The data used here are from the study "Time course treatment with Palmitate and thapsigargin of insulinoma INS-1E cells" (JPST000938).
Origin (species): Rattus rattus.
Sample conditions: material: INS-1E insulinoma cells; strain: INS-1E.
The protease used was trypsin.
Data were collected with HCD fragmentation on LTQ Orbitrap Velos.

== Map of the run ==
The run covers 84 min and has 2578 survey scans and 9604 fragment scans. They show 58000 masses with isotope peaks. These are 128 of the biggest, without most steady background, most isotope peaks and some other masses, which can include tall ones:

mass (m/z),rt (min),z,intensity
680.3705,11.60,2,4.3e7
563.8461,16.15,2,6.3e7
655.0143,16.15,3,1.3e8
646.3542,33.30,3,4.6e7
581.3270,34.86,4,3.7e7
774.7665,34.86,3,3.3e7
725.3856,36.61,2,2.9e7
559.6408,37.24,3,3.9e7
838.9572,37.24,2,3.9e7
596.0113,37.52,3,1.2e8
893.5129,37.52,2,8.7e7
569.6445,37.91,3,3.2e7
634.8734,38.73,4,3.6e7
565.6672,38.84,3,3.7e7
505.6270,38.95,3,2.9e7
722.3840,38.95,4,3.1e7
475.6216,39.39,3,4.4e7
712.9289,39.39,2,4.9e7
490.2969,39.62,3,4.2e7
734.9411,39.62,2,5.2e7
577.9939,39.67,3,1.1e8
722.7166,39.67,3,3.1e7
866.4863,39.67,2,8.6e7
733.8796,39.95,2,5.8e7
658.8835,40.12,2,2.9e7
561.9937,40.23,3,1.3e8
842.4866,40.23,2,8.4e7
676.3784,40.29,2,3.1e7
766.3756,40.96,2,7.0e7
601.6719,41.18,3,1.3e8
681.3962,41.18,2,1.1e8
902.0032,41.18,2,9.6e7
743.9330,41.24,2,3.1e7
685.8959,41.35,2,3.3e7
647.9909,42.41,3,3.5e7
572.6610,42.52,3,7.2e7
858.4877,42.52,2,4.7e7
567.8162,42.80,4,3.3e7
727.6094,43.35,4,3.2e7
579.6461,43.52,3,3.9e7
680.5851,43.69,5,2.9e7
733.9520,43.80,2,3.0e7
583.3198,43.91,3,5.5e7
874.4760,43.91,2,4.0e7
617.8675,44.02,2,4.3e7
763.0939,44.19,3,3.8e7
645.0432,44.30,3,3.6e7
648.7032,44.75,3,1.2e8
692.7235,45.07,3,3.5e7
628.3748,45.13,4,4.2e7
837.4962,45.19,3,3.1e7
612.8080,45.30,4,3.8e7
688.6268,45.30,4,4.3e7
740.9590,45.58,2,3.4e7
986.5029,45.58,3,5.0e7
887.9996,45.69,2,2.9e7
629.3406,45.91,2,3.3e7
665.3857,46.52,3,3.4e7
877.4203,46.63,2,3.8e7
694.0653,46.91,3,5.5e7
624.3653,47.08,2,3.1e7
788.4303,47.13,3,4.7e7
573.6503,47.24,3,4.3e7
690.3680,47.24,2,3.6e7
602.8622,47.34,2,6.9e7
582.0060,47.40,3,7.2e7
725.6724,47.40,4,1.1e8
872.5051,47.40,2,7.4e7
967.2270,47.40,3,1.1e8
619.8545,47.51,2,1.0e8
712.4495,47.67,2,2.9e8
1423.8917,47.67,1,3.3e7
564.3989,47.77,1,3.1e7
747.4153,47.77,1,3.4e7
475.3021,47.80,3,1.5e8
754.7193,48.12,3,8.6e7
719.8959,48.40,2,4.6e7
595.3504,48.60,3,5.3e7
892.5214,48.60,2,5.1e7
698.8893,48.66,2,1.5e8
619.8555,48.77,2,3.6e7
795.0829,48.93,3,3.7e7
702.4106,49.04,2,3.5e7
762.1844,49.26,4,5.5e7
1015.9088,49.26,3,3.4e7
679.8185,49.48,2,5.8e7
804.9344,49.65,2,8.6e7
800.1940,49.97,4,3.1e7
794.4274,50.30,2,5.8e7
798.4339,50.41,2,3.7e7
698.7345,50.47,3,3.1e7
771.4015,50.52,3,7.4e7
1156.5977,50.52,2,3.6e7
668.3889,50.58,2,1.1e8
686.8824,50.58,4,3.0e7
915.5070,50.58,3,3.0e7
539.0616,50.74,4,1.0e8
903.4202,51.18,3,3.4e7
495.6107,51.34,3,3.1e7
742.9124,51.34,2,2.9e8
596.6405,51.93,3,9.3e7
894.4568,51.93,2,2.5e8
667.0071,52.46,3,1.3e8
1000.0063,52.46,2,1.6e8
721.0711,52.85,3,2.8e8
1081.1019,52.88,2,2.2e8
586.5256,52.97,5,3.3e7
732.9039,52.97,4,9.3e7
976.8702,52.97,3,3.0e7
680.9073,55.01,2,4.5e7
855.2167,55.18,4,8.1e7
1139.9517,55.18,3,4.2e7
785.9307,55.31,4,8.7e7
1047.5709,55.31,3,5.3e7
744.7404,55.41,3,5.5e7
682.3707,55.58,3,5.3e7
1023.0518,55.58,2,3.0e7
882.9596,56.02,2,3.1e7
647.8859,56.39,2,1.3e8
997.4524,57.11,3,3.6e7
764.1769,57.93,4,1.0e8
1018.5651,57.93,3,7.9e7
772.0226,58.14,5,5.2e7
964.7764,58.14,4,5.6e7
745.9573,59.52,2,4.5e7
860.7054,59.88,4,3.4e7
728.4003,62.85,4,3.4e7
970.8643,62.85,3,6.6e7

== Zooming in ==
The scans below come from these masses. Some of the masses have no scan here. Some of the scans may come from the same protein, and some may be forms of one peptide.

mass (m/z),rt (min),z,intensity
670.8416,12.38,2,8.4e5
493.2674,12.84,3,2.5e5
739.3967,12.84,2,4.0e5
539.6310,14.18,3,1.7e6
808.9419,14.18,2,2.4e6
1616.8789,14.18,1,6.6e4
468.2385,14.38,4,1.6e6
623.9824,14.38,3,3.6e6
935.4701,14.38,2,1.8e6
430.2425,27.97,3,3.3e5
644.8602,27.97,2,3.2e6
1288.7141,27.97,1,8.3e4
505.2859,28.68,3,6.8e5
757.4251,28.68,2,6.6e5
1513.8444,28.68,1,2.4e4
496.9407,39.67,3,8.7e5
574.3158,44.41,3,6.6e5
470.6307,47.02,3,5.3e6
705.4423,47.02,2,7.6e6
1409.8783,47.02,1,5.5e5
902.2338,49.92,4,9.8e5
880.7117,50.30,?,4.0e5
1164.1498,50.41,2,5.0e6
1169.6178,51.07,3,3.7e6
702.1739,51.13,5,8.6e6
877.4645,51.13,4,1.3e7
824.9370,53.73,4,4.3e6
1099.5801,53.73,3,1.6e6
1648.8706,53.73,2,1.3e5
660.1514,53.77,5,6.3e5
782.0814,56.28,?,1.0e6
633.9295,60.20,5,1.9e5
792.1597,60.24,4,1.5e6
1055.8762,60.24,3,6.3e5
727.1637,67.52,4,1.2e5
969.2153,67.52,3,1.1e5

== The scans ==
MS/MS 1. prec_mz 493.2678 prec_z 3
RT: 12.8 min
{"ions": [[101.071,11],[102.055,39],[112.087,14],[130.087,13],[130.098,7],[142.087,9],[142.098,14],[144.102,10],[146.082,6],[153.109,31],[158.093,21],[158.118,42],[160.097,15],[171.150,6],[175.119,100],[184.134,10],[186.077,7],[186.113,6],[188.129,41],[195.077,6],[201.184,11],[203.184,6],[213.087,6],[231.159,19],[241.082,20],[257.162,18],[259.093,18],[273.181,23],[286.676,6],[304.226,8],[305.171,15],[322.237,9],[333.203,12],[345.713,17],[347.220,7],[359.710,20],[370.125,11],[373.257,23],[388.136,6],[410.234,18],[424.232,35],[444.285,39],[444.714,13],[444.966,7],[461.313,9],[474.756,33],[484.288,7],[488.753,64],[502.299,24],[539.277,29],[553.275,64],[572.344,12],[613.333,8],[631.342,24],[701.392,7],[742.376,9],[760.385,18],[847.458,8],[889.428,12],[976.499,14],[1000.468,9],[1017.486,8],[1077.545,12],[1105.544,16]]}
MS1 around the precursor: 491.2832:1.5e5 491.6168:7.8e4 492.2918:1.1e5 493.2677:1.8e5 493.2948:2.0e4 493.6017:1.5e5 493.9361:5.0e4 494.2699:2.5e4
Explained peaks: 175.119 y1 +R | 373.257 y3 +VV | 502.299 y4 +E | 631.342 y5 +E | 760.385 y6 +E | 889.428 y7 +E | 1017.486 y8 +Q | 461.313 b1 +[+304.2054]-R | 231.159 b1^2 | 359.710 b3^2 +QE | 847.458 b4 +E | 424.232 b4^2 | 976.499 b5 +E | 488.753 b5^2 | 1105.544 b6 +E | 553.275 b6^2 | 158.093 y1-NH3 | 257.162 y2-NH3 | 484.288 y4-H2O | 613.333 y5-H2O | 742.376 y6-H2O | 1000.468 y8-NH3 | 572.344 b2-NH3 | 286.676 b2-NH3^2 | 701.392 b3-NH3 | 1077.545 a6 | 241.082 int. EE-H2O | 259.093 int. EE | 370.125 int. EEE-H2O | 388.136 int. EEE | 101.071 immonium Q | 102.055 immonium E | 112.087 immonium R-NH3
Rank 1: [+304.2054]-RQEEEEVVR
Confidence: almost certain

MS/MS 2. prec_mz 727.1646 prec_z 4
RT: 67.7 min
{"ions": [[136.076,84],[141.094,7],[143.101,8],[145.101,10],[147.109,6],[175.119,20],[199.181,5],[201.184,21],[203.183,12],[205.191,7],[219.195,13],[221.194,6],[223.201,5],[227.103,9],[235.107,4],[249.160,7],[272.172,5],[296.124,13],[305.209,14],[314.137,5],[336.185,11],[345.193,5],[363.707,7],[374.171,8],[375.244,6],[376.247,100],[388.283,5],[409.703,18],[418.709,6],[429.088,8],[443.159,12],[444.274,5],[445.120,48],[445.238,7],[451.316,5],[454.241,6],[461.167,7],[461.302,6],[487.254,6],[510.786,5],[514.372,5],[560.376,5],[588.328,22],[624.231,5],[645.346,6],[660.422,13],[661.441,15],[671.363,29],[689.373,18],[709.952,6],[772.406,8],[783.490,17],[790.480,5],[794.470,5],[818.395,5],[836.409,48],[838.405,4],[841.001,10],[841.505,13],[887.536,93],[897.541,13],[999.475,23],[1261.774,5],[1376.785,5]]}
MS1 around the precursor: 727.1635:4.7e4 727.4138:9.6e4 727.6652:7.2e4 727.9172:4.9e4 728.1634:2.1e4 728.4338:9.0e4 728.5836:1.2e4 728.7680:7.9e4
Explained peaks: 175.119 y1 +R | 514.372 y4 +LLL | 661.441 y5 +F | 790.480 y6 +E | 887.536 y7 +P | 444.274 y7^2 | 660.422 y8^2 +K[+304.2054] | 709.952 y9^2 +V | 783.490 y10^2 +F | 841.001 y11^2 +D | 897.541 y12^2 +L | 376.247 b1 +[+304.2054]-A | 588.328 b3 +PD | 689.373 b4 +T | 836.409 b5 +M[+15.9949] | 999.475 b6 +Y | 671.363 b4-H2O | 772.406 b5-CH4SO | 818.395 b5-H2O | 227.103 int. PE | 296.124 int. PDT-H2O | 314.137 int. PDT | 374.171 int. PEF | 461.167 int. PDTM[+15.9949] | 487.254 int. PEFL | 624.231 int. PDTM[+15.9949]Y | 794.470 int. DFVK[+304.2054] | 136.076 immonium Y | 305.209 cleaved tag | 841.505 y11^2 M+1
Rank 1: [+304.2054]-APDTM[+15.9949]YLLDFVK[+304.2054]PEFLLLR
Confidence: almost certain

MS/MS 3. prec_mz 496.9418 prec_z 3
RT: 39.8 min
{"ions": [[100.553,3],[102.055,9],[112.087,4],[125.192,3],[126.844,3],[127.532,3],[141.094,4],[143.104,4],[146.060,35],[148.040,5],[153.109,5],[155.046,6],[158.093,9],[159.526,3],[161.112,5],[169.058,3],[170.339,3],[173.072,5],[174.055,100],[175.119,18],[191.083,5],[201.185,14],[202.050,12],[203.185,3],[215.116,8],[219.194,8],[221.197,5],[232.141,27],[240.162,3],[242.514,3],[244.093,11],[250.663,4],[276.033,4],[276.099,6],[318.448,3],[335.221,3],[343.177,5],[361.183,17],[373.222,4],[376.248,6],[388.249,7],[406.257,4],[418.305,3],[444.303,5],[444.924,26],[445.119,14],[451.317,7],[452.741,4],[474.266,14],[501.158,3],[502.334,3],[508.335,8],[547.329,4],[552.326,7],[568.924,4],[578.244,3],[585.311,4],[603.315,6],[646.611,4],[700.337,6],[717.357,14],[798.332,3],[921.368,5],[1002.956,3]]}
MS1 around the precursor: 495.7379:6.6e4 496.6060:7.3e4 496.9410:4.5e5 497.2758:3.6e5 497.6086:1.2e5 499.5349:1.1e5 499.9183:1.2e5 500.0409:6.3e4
Explained peaks: none made
Rank 1: not identified

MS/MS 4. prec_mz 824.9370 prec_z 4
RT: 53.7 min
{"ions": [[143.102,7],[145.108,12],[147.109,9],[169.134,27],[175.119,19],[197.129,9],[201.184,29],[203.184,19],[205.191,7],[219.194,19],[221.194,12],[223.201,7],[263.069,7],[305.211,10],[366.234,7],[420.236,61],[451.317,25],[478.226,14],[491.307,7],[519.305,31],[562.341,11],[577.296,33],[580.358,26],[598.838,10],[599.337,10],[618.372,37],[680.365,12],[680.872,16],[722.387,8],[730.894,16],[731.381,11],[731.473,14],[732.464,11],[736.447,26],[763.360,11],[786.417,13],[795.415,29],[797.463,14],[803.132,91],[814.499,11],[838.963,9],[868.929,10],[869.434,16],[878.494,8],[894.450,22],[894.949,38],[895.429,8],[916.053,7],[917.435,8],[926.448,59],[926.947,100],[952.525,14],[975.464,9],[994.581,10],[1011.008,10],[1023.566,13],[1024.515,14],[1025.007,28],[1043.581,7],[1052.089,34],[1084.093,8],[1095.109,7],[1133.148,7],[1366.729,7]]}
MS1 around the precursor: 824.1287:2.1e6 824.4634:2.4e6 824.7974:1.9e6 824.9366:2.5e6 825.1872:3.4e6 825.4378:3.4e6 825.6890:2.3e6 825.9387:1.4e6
Explained peaks: 451.317 y1 +K[+304.2054] | 580.358 y2 +E | 736.447 y4 +GV | 952.525 y6 +SE | 1023.566 y7 +A | 598.838 b8^2 | 680.365 b9^2 +Y | 730.894 b10^2 +T | 795.415 b11^2 +E | 868.929 b12^2 +M[+15.9949] | 926.448 b13^2 +D | 1024.515 b15^2 +PV | 562.341 y2-H2O | 722.387 b10-NH3^2 | 786.417 b11-H2O^2 | 917.435 b13-H2O^2 | 305.211 cleaved tag | 599.337 b8^2 M+1 | 680.872 b9^2 M+1 | 869.434 b12^2 M+1 | 926.947 b13^2 M+1 | 1025.007 b15^2 M+1
Rank 1: [+304.2054]-ARIPFYGSYTEM[+15.9949]DPVIIASEGVEK[+304.2054]
Confidence: almost certain

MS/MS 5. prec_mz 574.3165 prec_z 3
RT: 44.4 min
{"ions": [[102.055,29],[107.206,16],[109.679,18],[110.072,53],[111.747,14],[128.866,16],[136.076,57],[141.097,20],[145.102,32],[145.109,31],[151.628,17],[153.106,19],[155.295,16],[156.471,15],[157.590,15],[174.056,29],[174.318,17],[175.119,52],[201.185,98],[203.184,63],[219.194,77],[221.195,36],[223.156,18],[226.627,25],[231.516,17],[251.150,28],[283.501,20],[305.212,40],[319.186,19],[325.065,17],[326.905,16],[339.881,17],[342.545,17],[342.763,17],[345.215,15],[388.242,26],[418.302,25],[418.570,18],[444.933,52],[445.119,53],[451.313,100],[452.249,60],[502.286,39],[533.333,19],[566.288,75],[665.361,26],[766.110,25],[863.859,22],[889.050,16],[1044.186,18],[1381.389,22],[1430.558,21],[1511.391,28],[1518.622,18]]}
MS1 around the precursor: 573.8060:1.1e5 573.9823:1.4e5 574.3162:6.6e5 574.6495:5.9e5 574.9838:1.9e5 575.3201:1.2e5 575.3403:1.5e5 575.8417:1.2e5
Explained peaks: none made
Rank 1: not identified

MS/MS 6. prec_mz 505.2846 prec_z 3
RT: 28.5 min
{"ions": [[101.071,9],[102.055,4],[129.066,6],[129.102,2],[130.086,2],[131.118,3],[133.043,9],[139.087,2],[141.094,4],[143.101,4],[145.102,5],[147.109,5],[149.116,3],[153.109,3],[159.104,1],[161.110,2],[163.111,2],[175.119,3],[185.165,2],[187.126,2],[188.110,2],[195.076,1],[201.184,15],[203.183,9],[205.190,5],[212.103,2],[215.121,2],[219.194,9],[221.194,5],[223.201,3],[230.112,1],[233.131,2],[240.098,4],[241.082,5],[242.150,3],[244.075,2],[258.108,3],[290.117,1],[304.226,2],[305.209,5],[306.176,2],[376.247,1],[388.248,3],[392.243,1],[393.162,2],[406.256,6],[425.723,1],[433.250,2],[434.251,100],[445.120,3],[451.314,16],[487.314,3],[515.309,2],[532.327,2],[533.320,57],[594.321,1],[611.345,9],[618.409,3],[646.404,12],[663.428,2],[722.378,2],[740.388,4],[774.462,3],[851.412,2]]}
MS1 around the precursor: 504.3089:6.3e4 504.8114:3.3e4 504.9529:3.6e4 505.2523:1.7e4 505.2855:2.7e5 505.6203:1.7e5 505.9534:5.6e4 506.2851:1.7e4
Explained peaks: 451.314 y1 +K[+304.2054] | 611.345 y2 +C[+57.0215] | 306.176 y2^2 | 740.388 y3 +E | 434.251 b1 +[+304.2054]-E | 533.320 b2 +V | 646.404 b3 +L | 774.462 b4 +Q | 594.321 y2-NH3 | 722.378 y3-H2O | 851.412 y4-NH3 | 425.723 y4-H2O^2 | 515.309 b2-H2O | 406.256 a1 | 618.409 a3 | 230.112 int. QE-CO | 240.098 int. QE-H2O | 242.150 int. LQ | 258.108 int. QE | 101.071 immonium Q | 102.055 immonium E | 133.043 immonium C(cam) | 305.209 cleaved tag
Rank 1: [+304.2054]-EVLQEC[+57.0215]K[+304.2054]
Confidence: almost certain

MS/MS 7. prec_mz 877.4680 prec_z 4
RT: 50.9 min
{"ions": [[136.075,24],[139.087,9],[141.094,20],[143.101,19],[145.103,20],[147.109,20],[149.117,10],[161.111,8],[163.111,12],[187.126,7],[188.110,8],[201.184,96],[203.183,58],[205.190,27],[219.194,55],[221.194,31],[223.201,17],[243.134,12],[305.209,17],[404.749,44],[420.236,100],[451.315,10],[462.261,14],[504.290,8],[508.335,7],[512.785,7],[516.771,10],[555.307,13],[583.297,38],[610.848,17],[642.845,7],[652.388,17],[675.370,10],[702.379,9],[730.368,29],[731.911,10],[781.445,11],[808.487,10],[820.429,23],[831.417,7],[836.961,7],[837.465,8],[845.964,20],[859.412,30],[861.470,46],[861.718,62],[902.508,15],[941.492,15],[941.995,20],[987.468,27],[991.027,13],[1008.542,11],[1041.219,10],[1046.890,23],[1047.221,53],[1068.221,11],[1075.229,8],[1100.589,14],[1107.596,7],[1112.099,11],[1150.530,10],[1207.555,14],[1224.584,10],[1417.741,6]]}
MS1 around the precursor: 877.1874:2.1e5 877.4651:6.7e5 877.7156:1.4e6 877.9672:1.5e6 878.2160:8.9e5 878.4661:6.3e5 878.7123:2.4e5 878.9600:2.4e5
Explained peaks: 451.315 y1 +K[+304.2054] | 508.335 y2 +G | 652.388 y4 +GS | 808.487 y5 +R | 404.749 y5^2 | 462.261 y6^2 +D | 512.785 y7^2 +T | 642.845 y9^2 +IM[+15.9949] | 420.236 b1 +[+304.2054]-D | 583.297 b2 +Y | 730.368 b3 +F | 859.412 b4 +E | 987.468 b5 +Q | 1150.530 b6 +Y | 1207.555 b7 +G | 820.429 b8^2 +K[+304.2054] | 941.492 b10^2 +IE | 991.027 b11^2 +V | 1112.099 b13^2 +IE | 1107.596 y8-CH4SO | 610.848 y9-CH4SO^2 | 555.307 a2 | 702.379 a3 | 831.417 a4 | 861.470 p-CH4SO^4 | 781.445 int. QYGK[+304.2054] | 136.075 immonium Y | 305.209 cleaved tag | 861.718 p-CH4SO^4 M+1 | 941.995 b10^2 M+1
Rank 1: [+304.2054]-DYFEQYGK[+304.2054]IEVIEIM[+15.9949]TDRGSGK[+304.2054]
Confidence: almost certain

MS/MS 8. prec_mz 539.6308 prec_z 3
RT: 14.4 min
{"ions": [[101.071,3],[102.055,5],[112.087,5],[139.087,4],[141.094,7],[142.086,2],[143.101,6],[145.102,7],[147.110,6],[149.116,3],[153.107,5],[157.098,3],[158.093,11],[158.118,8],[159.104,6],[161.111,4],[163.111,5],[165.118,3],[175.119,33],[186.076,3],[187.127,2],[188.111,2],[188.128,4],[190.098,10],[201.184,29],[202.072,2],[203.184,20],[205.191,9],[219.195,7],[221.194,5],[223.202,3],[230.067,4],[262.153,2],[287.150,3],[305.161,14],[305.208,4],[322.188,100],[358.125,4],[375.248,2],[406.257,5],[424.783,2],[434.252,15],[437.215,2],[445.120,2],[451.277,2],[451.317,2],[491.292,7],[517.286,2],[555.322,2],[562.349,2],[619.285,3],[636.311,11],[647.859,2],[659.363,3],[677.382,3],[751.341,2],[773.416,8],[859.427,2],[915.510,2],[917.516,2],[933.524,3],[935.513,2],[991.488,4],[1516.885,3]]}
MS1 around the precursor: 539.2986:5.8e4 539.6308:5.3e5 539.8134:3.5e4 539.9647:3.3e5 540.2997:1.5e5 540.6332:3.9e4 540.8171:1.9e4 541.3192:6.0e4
Explained peaks: 175.119 y1 +R | 322.188 y2 +F | 437.215 y3 +D | 636.311 y5 +QA | 751.341 y6 +D | 434.252 b1 +[+304.2054]-E | 491.292 b3^2 +K[+304.2054]D | 555.322 b4^2 +Q | 158.093 y1-NH3 | 305.161 y2-NH3 | 619.285 y5-NH3 | 424.783 b2-H2O^2 | 406.257 a1 | 101.071 immonium Q | 102.055 immonium E | 112.087 immonium R-NH3 | 305.208 cleaved tag
Rank 1: [+304.2054]-EK[+304.2054]DQADFR
Confidence: almost certain

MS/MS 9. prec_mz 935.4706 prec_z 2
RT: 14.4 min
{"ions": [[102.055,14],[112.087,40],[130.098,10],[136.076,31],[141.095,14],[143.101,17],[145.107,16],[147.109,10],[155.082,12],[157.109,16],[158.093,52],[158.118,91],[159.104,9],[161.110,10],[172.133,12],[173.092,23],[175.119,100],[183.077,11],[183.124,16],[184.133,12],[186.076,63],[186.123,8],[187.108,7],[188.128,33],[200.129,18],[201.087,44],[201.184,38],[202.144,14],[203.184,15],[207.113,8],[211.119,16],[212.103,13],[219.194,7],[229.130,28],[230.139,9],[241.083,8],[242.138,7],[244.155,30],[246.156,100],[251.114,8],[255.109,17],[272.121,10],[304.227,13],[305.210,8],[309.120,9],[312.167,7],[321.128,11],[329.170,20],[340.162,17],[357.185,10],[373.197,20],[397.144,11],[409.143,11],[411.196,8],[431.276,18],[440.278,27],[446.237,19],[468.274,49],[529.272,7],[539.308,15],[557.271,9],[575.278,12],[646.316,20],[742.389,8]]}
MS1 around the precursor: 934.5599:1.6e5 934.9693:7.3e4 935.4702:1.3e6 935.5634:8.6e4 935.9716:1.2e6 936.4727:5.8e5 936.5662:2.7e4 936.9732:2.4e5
Explained peaks: 175.119 y1 +R | 246.156 y2 +A | 446.237 y4 +AE | 575.278 y5 +E | 646.316 y6 +A | 468.274 b1 +[+304.2054]-Y | 539.308 b2 +A | 157.109 y1-H2O | 158.093 y1-NH3 | 229.130 y2-NH3 | 357.185 y3-H2O | 557.271 y5-H2O | 440.278 a1 | 272.121 int. AEA | 102.055 immonium E | 112.087 immonium R-NH3 | 136.076 immonium Y | 305.210 cleaved tag
Rank 1: [+304.2054]-YAEERDRAEAEAR
Confidence: almost certain

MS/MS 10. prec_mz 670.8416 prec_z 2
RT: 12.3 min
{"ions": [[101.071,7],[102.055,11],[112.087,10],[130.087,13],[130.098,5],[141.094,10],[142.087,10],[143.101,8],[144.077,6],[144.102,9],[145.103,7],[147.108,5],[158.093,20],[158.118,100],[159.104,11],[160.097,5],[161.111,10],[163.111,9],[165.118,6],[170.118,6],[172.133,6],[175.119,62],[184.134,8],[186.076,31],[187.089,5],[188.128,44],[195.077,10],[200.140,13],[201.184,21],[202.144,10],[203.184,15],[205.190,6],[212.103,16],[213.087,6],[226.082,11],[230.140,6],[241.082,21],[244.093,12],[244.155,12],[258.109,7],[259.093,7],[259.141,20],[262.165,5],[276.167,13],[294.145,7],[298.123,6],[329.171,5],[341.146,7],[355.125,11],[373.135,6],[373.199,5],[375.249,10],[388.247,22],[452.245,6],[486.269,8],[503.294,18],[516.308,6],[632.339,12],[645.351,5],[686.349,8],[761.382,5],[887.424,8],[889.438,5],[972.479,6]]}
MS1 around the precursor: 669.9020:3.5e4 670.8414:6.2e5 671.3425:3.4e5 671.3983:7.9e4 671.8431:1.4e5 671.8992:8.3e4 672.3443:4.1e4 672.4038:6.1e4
Explained peaks: none made
Rank 1: unidentified

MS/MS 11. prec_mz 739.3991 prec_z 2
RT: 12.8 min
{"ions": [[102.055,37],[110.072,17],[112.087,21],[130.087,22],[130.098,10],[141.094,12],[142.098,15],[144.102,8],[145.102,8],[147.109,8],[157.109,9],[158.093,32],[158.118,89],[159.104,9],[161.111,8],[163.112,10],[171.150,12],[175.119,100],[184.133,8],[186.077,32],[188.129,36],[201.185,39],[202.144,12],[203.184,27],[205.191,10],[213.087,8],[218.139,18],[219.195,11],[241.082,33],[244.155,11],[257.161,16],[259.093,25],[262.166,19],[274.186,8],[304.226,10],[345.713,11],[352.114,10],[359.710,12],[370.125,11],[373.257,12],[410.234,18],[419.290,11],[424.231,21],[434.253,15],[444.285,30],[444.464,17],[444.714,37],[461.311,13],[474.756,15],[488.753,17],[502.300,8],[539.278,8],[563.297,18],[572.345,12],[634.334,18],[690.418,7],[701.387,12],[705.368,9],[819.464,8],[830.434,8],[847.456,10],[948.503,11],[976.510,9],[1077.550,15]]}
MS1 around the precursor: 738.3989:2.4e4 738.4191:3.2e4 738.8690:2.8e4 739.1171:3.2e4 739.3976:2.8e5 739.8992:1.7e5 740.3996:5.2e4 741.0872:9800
Same neutral mass as scan 1, in a different charge state and at about the same time. Shared peaks include scan 1's b1, b4, b4^2, b5, b5^2, y1, y3 and y4.
Explained peaks: 175.119 y1 +R | 274.186 y2 +V | 373.257 y3 +V | 502.300 y4 +E | 461.311 b1 +[+304.2054]-R | 847.456 b4 +QEE | 424.231 b4^2 | 976.510 b5 +E | 488.753 b5^2 | 157.109 y1-H2O | 158.093 y1-NH3 | 257.161 y2-NH3 | 572.345 b2-NH3 | 701.387 b3-NH3 | 830.434 b4-NH3 | 690.418 a3 | 819.464 a4 | 948.503 a5 | 102.055 immonium E | 112.087 immonium R-NH3
Rank 1: [+304.2054]-RQEEEEVVR
Confidence: almost certain

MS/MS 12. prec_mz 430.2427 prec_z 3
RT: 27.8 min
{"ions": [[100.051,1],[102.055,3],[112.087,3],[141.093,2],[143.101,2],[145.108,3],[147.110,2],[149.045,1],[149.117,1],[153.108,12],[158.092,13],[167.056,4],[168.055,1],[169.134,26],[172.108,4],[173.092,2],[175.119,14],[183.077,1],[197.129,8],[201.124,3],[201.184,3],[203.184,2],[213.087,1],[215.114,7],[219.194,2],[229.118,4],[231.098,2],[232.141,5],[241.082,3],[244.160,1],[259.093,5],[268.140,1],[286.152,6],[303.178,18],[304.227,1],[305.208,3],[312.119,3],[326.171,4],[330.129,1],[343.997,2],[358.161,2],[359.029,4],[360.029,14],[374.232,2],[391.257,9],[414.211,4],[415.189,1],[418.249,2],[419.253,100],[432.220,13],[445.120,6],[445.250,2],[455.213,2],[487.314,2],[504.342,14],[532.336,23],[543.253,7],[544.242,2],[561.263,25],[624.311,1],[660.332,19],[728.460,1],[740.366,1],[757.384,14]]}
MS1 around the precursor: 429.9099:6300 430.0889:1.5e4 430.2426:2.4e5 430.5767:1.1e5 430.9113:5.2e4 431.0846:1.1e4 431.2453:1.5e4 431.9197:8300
Explained peaks: 175.119 y1 +R | 232.141 y2 +G | 303.178 y3 +A | 432.220 y4 +E | 561.263 y5 +E | 660.332 y6 +V | 757.384 y7 +P | 419.253 b1 +[+304.2054]-N | 532.336 b2 +L | 728.460 b4 +PV | 158.092 y1-NH3 | 215.114 y2-NH3 | 286.152 y3-NH3 | 414.211 y4-H2O | 543.253 y5-H2O | 544.242 y5-NH3 | 391.257 a1 | 504.342 a2 | 169.134 int. PV-CO | 197.129 int. PV | 201.124 int. VE-CO | 229.118 int. VE | 231.098 int. EE-CO | 241.082 int. EE-H2O | 259.093 int. EE | 312.119 int. EEA-H2O | 326.171 int. PVE | 330.129 int. EEA | 358.161 int. VEE | 455.213 int. PVEE | 102.055 immonium E | 112.087 immonium R-NH3 | 305.208 cleaved tag
Rank 1: [+304.2054]-NLPVEEAGR
Confidence: almost certain

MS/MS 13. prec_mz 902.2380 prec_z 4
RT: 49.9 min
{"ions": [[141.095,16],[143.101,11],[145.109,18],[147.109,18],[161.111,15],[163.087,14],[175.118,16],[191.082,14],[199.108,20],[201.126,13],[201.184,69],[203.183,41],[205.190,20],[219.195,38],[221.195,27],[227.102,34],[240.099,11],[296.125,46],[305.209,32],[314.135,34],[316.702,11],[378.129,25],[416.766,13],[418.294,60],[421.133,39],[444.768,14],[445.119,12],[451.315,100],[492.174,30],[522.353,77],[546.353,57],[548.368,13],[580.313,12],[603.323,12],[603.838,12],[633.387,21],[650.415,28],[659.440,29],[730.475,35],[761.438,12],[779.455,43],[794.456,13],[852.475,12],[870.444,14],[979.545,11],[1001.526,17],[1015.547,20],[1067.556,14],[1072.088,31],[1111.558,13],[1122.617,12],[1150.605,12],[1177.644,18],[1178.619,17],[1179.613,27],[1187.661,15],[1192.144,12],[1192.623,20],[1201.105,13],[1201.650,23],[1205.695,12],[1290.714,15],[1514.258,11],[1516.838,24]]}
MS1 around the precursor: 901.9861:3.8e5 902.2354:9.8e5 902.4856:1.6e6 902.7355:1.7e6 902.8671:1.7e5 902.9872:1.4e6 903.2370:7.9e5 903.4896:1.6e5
Explained peaks: 451.315 y1 +K[+304.2054] | 522.353 y2 +A | 650.415 y3 +Q | 779.455 y4 +E | 979.545 y6 +SI | 1205.695 y8 +PE | 603.323 y8^2 | 418.294 b1 +[+304.2054]-I | 546.353 b2 +Q | 659.440 b3 +I | 730.475 b4 +A | 1177.644 b9 | 1290.714 b10 +I | 1516.838 b12 +PE | 1150.605 b19^2 | 1201.105 b20^2 +T | 633.387 y3-NH3 | 761.438 y4-H2O | 1187.661 y8-H2O | 1015.547 b7-H2O | 1192.144 b20-H2O^2 | 1192.623 b20-NH3^2 | 199.108 int. TP | 201.126 int. SI | 227.102 int. PE | 296.125 int. PES-H2O | 314.135 int. PES | 305.209 cleaved tag
Rank 1: [+304.2054]-IQIASESSGIPERPC[+57.0215]VLTGTPESIEQAK[+304.2054]
Confidence: almost certain

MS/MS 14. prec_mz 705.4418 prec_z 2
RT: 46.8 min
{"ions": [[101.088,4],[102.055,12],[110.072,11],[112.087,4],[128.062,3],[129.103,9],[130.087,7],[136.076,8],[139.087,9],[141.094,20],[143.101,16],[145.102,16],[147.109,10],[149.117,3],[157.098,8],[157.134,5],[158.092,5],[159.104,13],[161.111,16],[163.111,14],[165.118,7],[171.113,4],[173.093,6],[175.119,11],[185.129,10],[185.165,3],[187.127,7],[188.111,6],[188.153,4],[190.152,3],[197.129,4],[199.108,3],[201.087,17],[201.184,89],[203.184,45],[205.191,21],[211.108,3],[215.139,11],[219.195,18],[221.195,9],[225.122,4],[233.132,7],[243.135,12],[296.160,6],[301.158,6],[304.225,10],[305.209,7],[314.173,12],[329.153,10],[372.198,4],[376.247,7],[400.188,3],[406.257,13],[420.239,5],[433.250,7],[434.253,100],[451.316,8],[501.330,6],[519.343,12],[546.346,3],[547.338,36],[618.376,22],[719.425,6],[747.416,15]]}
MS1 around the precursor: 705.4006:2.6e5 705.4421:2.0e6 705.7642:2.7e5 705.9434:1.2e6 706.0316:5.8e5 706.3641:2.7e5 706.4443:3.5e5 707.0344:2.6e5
Explained peaks: 451.316 y1 +K[+304.2054] | 434.253 b1 +[+304.2054]-E | 547.338 b2 +L | 618.376 b3 +A | 747.416 b4 +E | 406.257 a1 | 519.343 a2 | 719.425 a4 | 296.160 int. LAE-H2O | 314.173 int. LAE | 102.055 immonium E | 305.209 cleaved tag
Rank 1: [+304.2054]-ELAELVK[+304.2054]
Confidence: highly likely
Not ruled out: [+304.2054]-EIEAVIK[+304.2054] (less likely)
More than one sequence is compatible with the scan.

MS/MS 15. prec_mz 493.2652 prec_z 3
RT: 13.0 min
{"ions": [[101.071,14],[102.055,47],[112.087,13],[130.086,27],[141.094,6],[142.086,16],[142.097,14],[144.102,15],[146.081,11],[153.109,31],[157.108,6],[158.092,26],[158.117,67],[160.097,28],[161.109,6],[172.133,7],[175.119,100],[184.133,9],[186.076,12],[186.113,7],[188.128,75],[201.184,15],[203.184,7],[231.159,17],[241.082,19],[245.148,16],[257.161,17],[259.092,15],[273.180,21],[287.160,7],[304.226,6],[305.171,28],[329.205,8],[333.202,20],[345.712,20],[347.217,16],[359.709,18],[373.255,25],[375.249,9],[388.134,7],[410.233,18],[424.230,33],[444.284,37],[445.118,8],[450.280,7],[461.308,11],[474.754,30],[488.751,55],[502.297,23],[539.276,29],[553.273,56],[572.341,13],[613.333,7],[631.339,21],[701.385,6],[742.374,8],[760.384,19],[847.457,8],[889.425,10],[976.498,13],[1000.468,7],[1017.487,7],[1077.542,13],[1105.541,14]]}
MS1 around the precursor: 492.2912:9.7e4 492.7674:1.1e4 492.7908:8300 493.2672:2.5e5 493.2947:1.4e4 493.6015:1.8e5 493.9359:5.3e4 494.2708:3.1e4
Same precursor as scan 1 and at about the same time. Shared peaks include that scan's b6^2, y1, y3, y4, y5, y6, y7 and y8.
Explained peaks: 175.119 y1 +R | 373.255 y3 +VV | 502.297 y4 +E | 631.339 y5 +E | 760.384 y6 +E | 889.425 y7 +E | 1017.487 y8 +Q | 461.308 b1 +[+304.2054]-R | 231.159 b1^2 | 359.709 b3^2 +QE | 847.457 b4 +E | 424.230 b4^2 | 976.498 b5 +E | 488.751 b5^2 | 1105.541 b6 +E | 553.273 b6^2 | 157.108 y1-H2O | 158.092 y1-NH3 | 257.161 y2-NH3 | 613.333 y5-H2O | 742.374 y6-H2O | 572.341 b2-NH3 | 701.385 b3-NH3 | 1077.542 a6 | 241.082 int. EE-H2O | 259.092 int. EE | 388.134 int. EEE | 101.071 immonium Q | 102.055 immonium E | 112.087 immonium R-NH3
Rank 1: [+304.2054]-RQEEEEVVR
Confidence: almost certain

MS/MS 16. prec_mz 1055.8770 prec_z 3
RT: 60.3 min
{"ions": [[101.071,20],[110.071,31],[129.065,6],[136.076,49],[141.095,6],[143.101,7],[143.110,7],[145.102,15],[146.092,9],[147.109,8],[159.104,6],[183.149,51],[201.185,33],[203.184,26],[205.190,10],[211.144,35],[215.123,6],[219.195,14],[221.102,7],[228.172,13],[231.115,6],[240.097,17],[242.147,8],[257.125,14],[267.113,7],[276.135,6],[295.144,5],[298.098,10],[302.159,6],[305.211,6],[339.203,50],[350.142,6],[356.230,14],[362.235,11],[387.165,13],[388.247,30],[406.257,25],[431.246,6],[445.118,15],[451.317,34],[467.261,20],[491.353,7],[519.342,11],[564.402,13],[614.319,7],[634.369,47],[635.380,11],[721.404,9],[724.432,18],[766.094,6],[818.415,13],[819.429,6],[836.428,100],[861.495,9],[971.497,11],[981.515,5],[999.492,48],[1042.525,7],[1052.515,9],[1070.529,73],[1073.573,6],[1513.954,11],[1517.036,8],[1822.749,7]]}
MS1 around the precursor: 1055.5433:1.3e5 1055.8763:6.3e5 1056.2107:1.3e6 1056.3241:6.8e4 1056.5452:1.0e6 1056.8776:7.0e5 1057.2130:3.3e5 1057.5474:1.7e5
Explained peaks: 451.317 y1 +K[+304.2054] | 564.402 y2 +L | 724.432 y3 +C[+57.0215] | 861.495 y4 +H | 431.246 y4^2 | 406.257 b1 +[+304.2054]-T | 519.342 b2 +L | 634.369 b3 +D | 721.404 b4 +S | 836.428 b5 +D | 999.492 b6 +Y | 1070.529 b7 +A | 1073.573 y6-CH4SO | 818.415 b5-H2O | 1052.515 b7-H2O | 491.353 a2 | 971.497 a6 | 1042.525 a7 | 183.149 int. PL-CO | 211.144 int. PL | 242.147 int. LQ | 257.125 int. QQ | 267.113 int. EH | 276.135 int. QF | 295.144 int. FF | 298.098 int. HC[+57.0215] | 339.203 int. PLQ | 467.261 int. PLQQ | 614.319 int. PLQQF | 101.071 immonium Q | 110.071 immonium H | 136.076 immonium Y | 305.211 cleaved tag | 635.380 b3 M+1 | 819.429 b5-H2O M+1
Rank 1: [+304.2054]-TLDSDYAPLQQFFVVM[+15.9949]EHC[+57.0215]LK[+304.2054]
Confidence: almost certain

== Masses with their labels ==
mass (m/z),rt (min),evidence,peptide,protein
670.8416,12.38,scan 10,no label,-
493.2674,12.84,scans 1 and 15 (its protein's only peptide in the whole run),[+304.2054]-RQEEEEVVR,Ythdf1 (rests on one peptide)
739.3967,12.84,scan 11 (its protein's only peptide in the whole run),[+304.2054]-RQEEEEVVR,Ythdf1 (rests on one peptide)
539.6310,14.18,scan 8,[+304.2054]-EK[+304.2054]DQADFR,Fubp3
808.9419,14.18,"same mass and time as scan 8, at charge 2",[+304.2054]-EK[+304.2054]DQADFR,Fubp3
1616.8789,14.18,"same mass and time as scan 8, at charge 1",[+304.2054]-EK[+304.2054]DQADFR,Fubp3
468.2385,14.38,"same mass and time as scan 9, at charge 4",[+304.2054]-YAEERDRAEAEAR,Myh9 (or a close relative)
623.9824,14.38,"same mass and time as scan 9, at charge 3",[+304.2054]-YAEERDRAEAEAR,Myh9 (or a close relative)
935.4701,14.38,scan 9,[+304.2054]-YAEERDRAEAEAR,Myh9 (or a close relative)
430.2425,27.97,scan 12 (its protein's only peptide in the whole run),[+304.2054]-NLPVEEAGR,Cat (rests on one peptide)
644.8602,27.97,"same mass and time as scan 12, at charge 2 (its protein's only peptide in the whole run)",[+304.2054]-NLPVEEAGR,Cat (rests on one peptide)
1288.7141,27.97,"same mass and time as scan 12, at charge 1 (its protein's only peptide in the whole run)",[+304.2054]-NLPVEEAGR,Cat (rests on one peptide)
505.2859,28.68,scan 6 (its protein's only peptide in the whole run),[+304.2054]-EVLQEC[+57.0215]K[+304.2054],Dr1 (rests on one peptide)
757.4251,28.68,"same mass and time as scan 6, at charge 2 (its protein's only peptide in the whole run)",[+304.2054]-EVLQEC[+57.0215]K[+304.2054],Dr1 (rests on one peptide)
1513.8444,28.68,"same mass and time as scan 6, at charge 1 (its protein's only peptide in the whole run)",[+304.2054]-EVLQEC[+57.0215]K[+304.2054],Dr1 (rests on one peptide)
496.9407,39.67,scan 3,no label,-
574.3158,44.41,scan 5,no label,-
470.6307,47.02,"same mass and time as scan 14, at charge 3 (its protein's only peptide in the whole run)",[+304.2054]-ELAELVK[+304.2054],Kcnt2 (rests on one peptide)
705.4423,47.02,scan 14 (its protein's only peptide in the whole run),[+304.2054]-ELAELVK[+304.2054],Kcnt2 (rests on one peptide)
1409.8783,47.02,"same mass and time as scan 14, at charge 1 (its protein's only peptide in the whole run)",[+304.2054]-ELAELVK[+304.2054],Kcnt2 (rests on one peptide)
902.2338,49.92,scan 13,[+304.2054]-IQIASESSGIPERPC[+57.0215]VLTGTPESIEQAK[+304.2054],Fubp3
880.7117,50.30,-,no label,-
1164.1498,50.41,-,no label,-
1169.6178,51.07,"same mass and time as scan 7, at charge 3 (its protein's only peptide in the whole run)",[+304.2054]-DYFEQYGK[+304.2054]IEVIEIM[+15.9949]TDRGSGK[+304.2054],Hnrnpa1 (rests on one peptide)
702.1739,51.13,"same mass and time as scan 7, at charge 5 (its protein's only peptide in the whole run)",[+304.2054]-DYFEQYGK[+304.2054]IEVIEIM[+15.9949]TDRGSGK[+304.2054],Hnrnpa1 (rests on one peptide)
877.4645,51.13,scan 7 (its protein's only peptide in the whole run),[+304.2054]-DYFEQYGK[+304.2054]IEVIEIM[+15.9949]TDRGSGK[+304.2054],Hnrnpa1 (rests on one peptide)
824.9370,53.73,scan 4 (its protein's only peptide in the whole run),[+304.2054]-ARIPFYGSYTEM[+15.9949]DPVIIASEGVEK[+304.2054],Srp54 (rests on one peptide)
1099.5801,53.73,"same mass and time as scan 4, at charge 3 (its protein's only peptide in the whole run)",[+304.2054]-ARIPFYGSYTEM[+15.9949]DPVIIASEGVEK[+304.2054],Srp54 (rests on one peptide)
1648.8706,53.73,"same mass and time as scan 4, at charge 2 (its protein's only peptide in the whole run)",[+304.2054]-ARIPFYGSYTEM[+15.9949]DPVIIASEGVEK[+304.2054],Srp54 (rests on one peptide)
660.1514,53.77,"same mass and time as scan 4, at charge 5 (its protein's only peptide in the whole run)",[+304.2054]-ARIPFYGSYTEM[+15.9949]DPVIIASEGVEK[+304.2054],Srp54 (rests on one peptide)
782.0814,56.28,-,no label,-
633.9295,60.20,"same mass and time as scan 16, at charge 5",[+304.2054]-TLDSDYAPLQQFFVVM[+15.9949]EHC[+57.0215]LK[+304.2054],Rufy3
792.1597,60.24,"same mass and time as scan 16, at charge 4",[+304.2054]-TLDSDYAPLQQFFVVM[+15.9949]EHC[+57.0215]LK[+304.2054],Rufy3
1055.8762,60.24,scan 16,[+304.2054]-TLDSDYAPLQQFFVVM[+15.9949]EHC[+57.0215]LK[+304.2054],Rufy3
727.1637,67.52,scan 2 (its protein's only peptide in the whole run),[+304.2054]-APDTM[+15.9949]YLLDFVK[+304.2054]PEFLLLR,Anapc1 (rests on one peptide)
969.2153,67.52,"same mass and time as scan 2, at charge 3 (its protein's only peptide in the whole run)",[+304.2054]-APDTM[+15.9949]YLLDFVK[+304.2054]PEFLLLR,Anapc1 (rests on one peptide)

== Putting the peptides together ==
- Scans 8 and 13: 2 peptides of Far upstream element binding protein 3 (Fubp3, G3V829, Rattus norvegicus). These scans cover residues 111-138 and 234-241 of its 575 residues.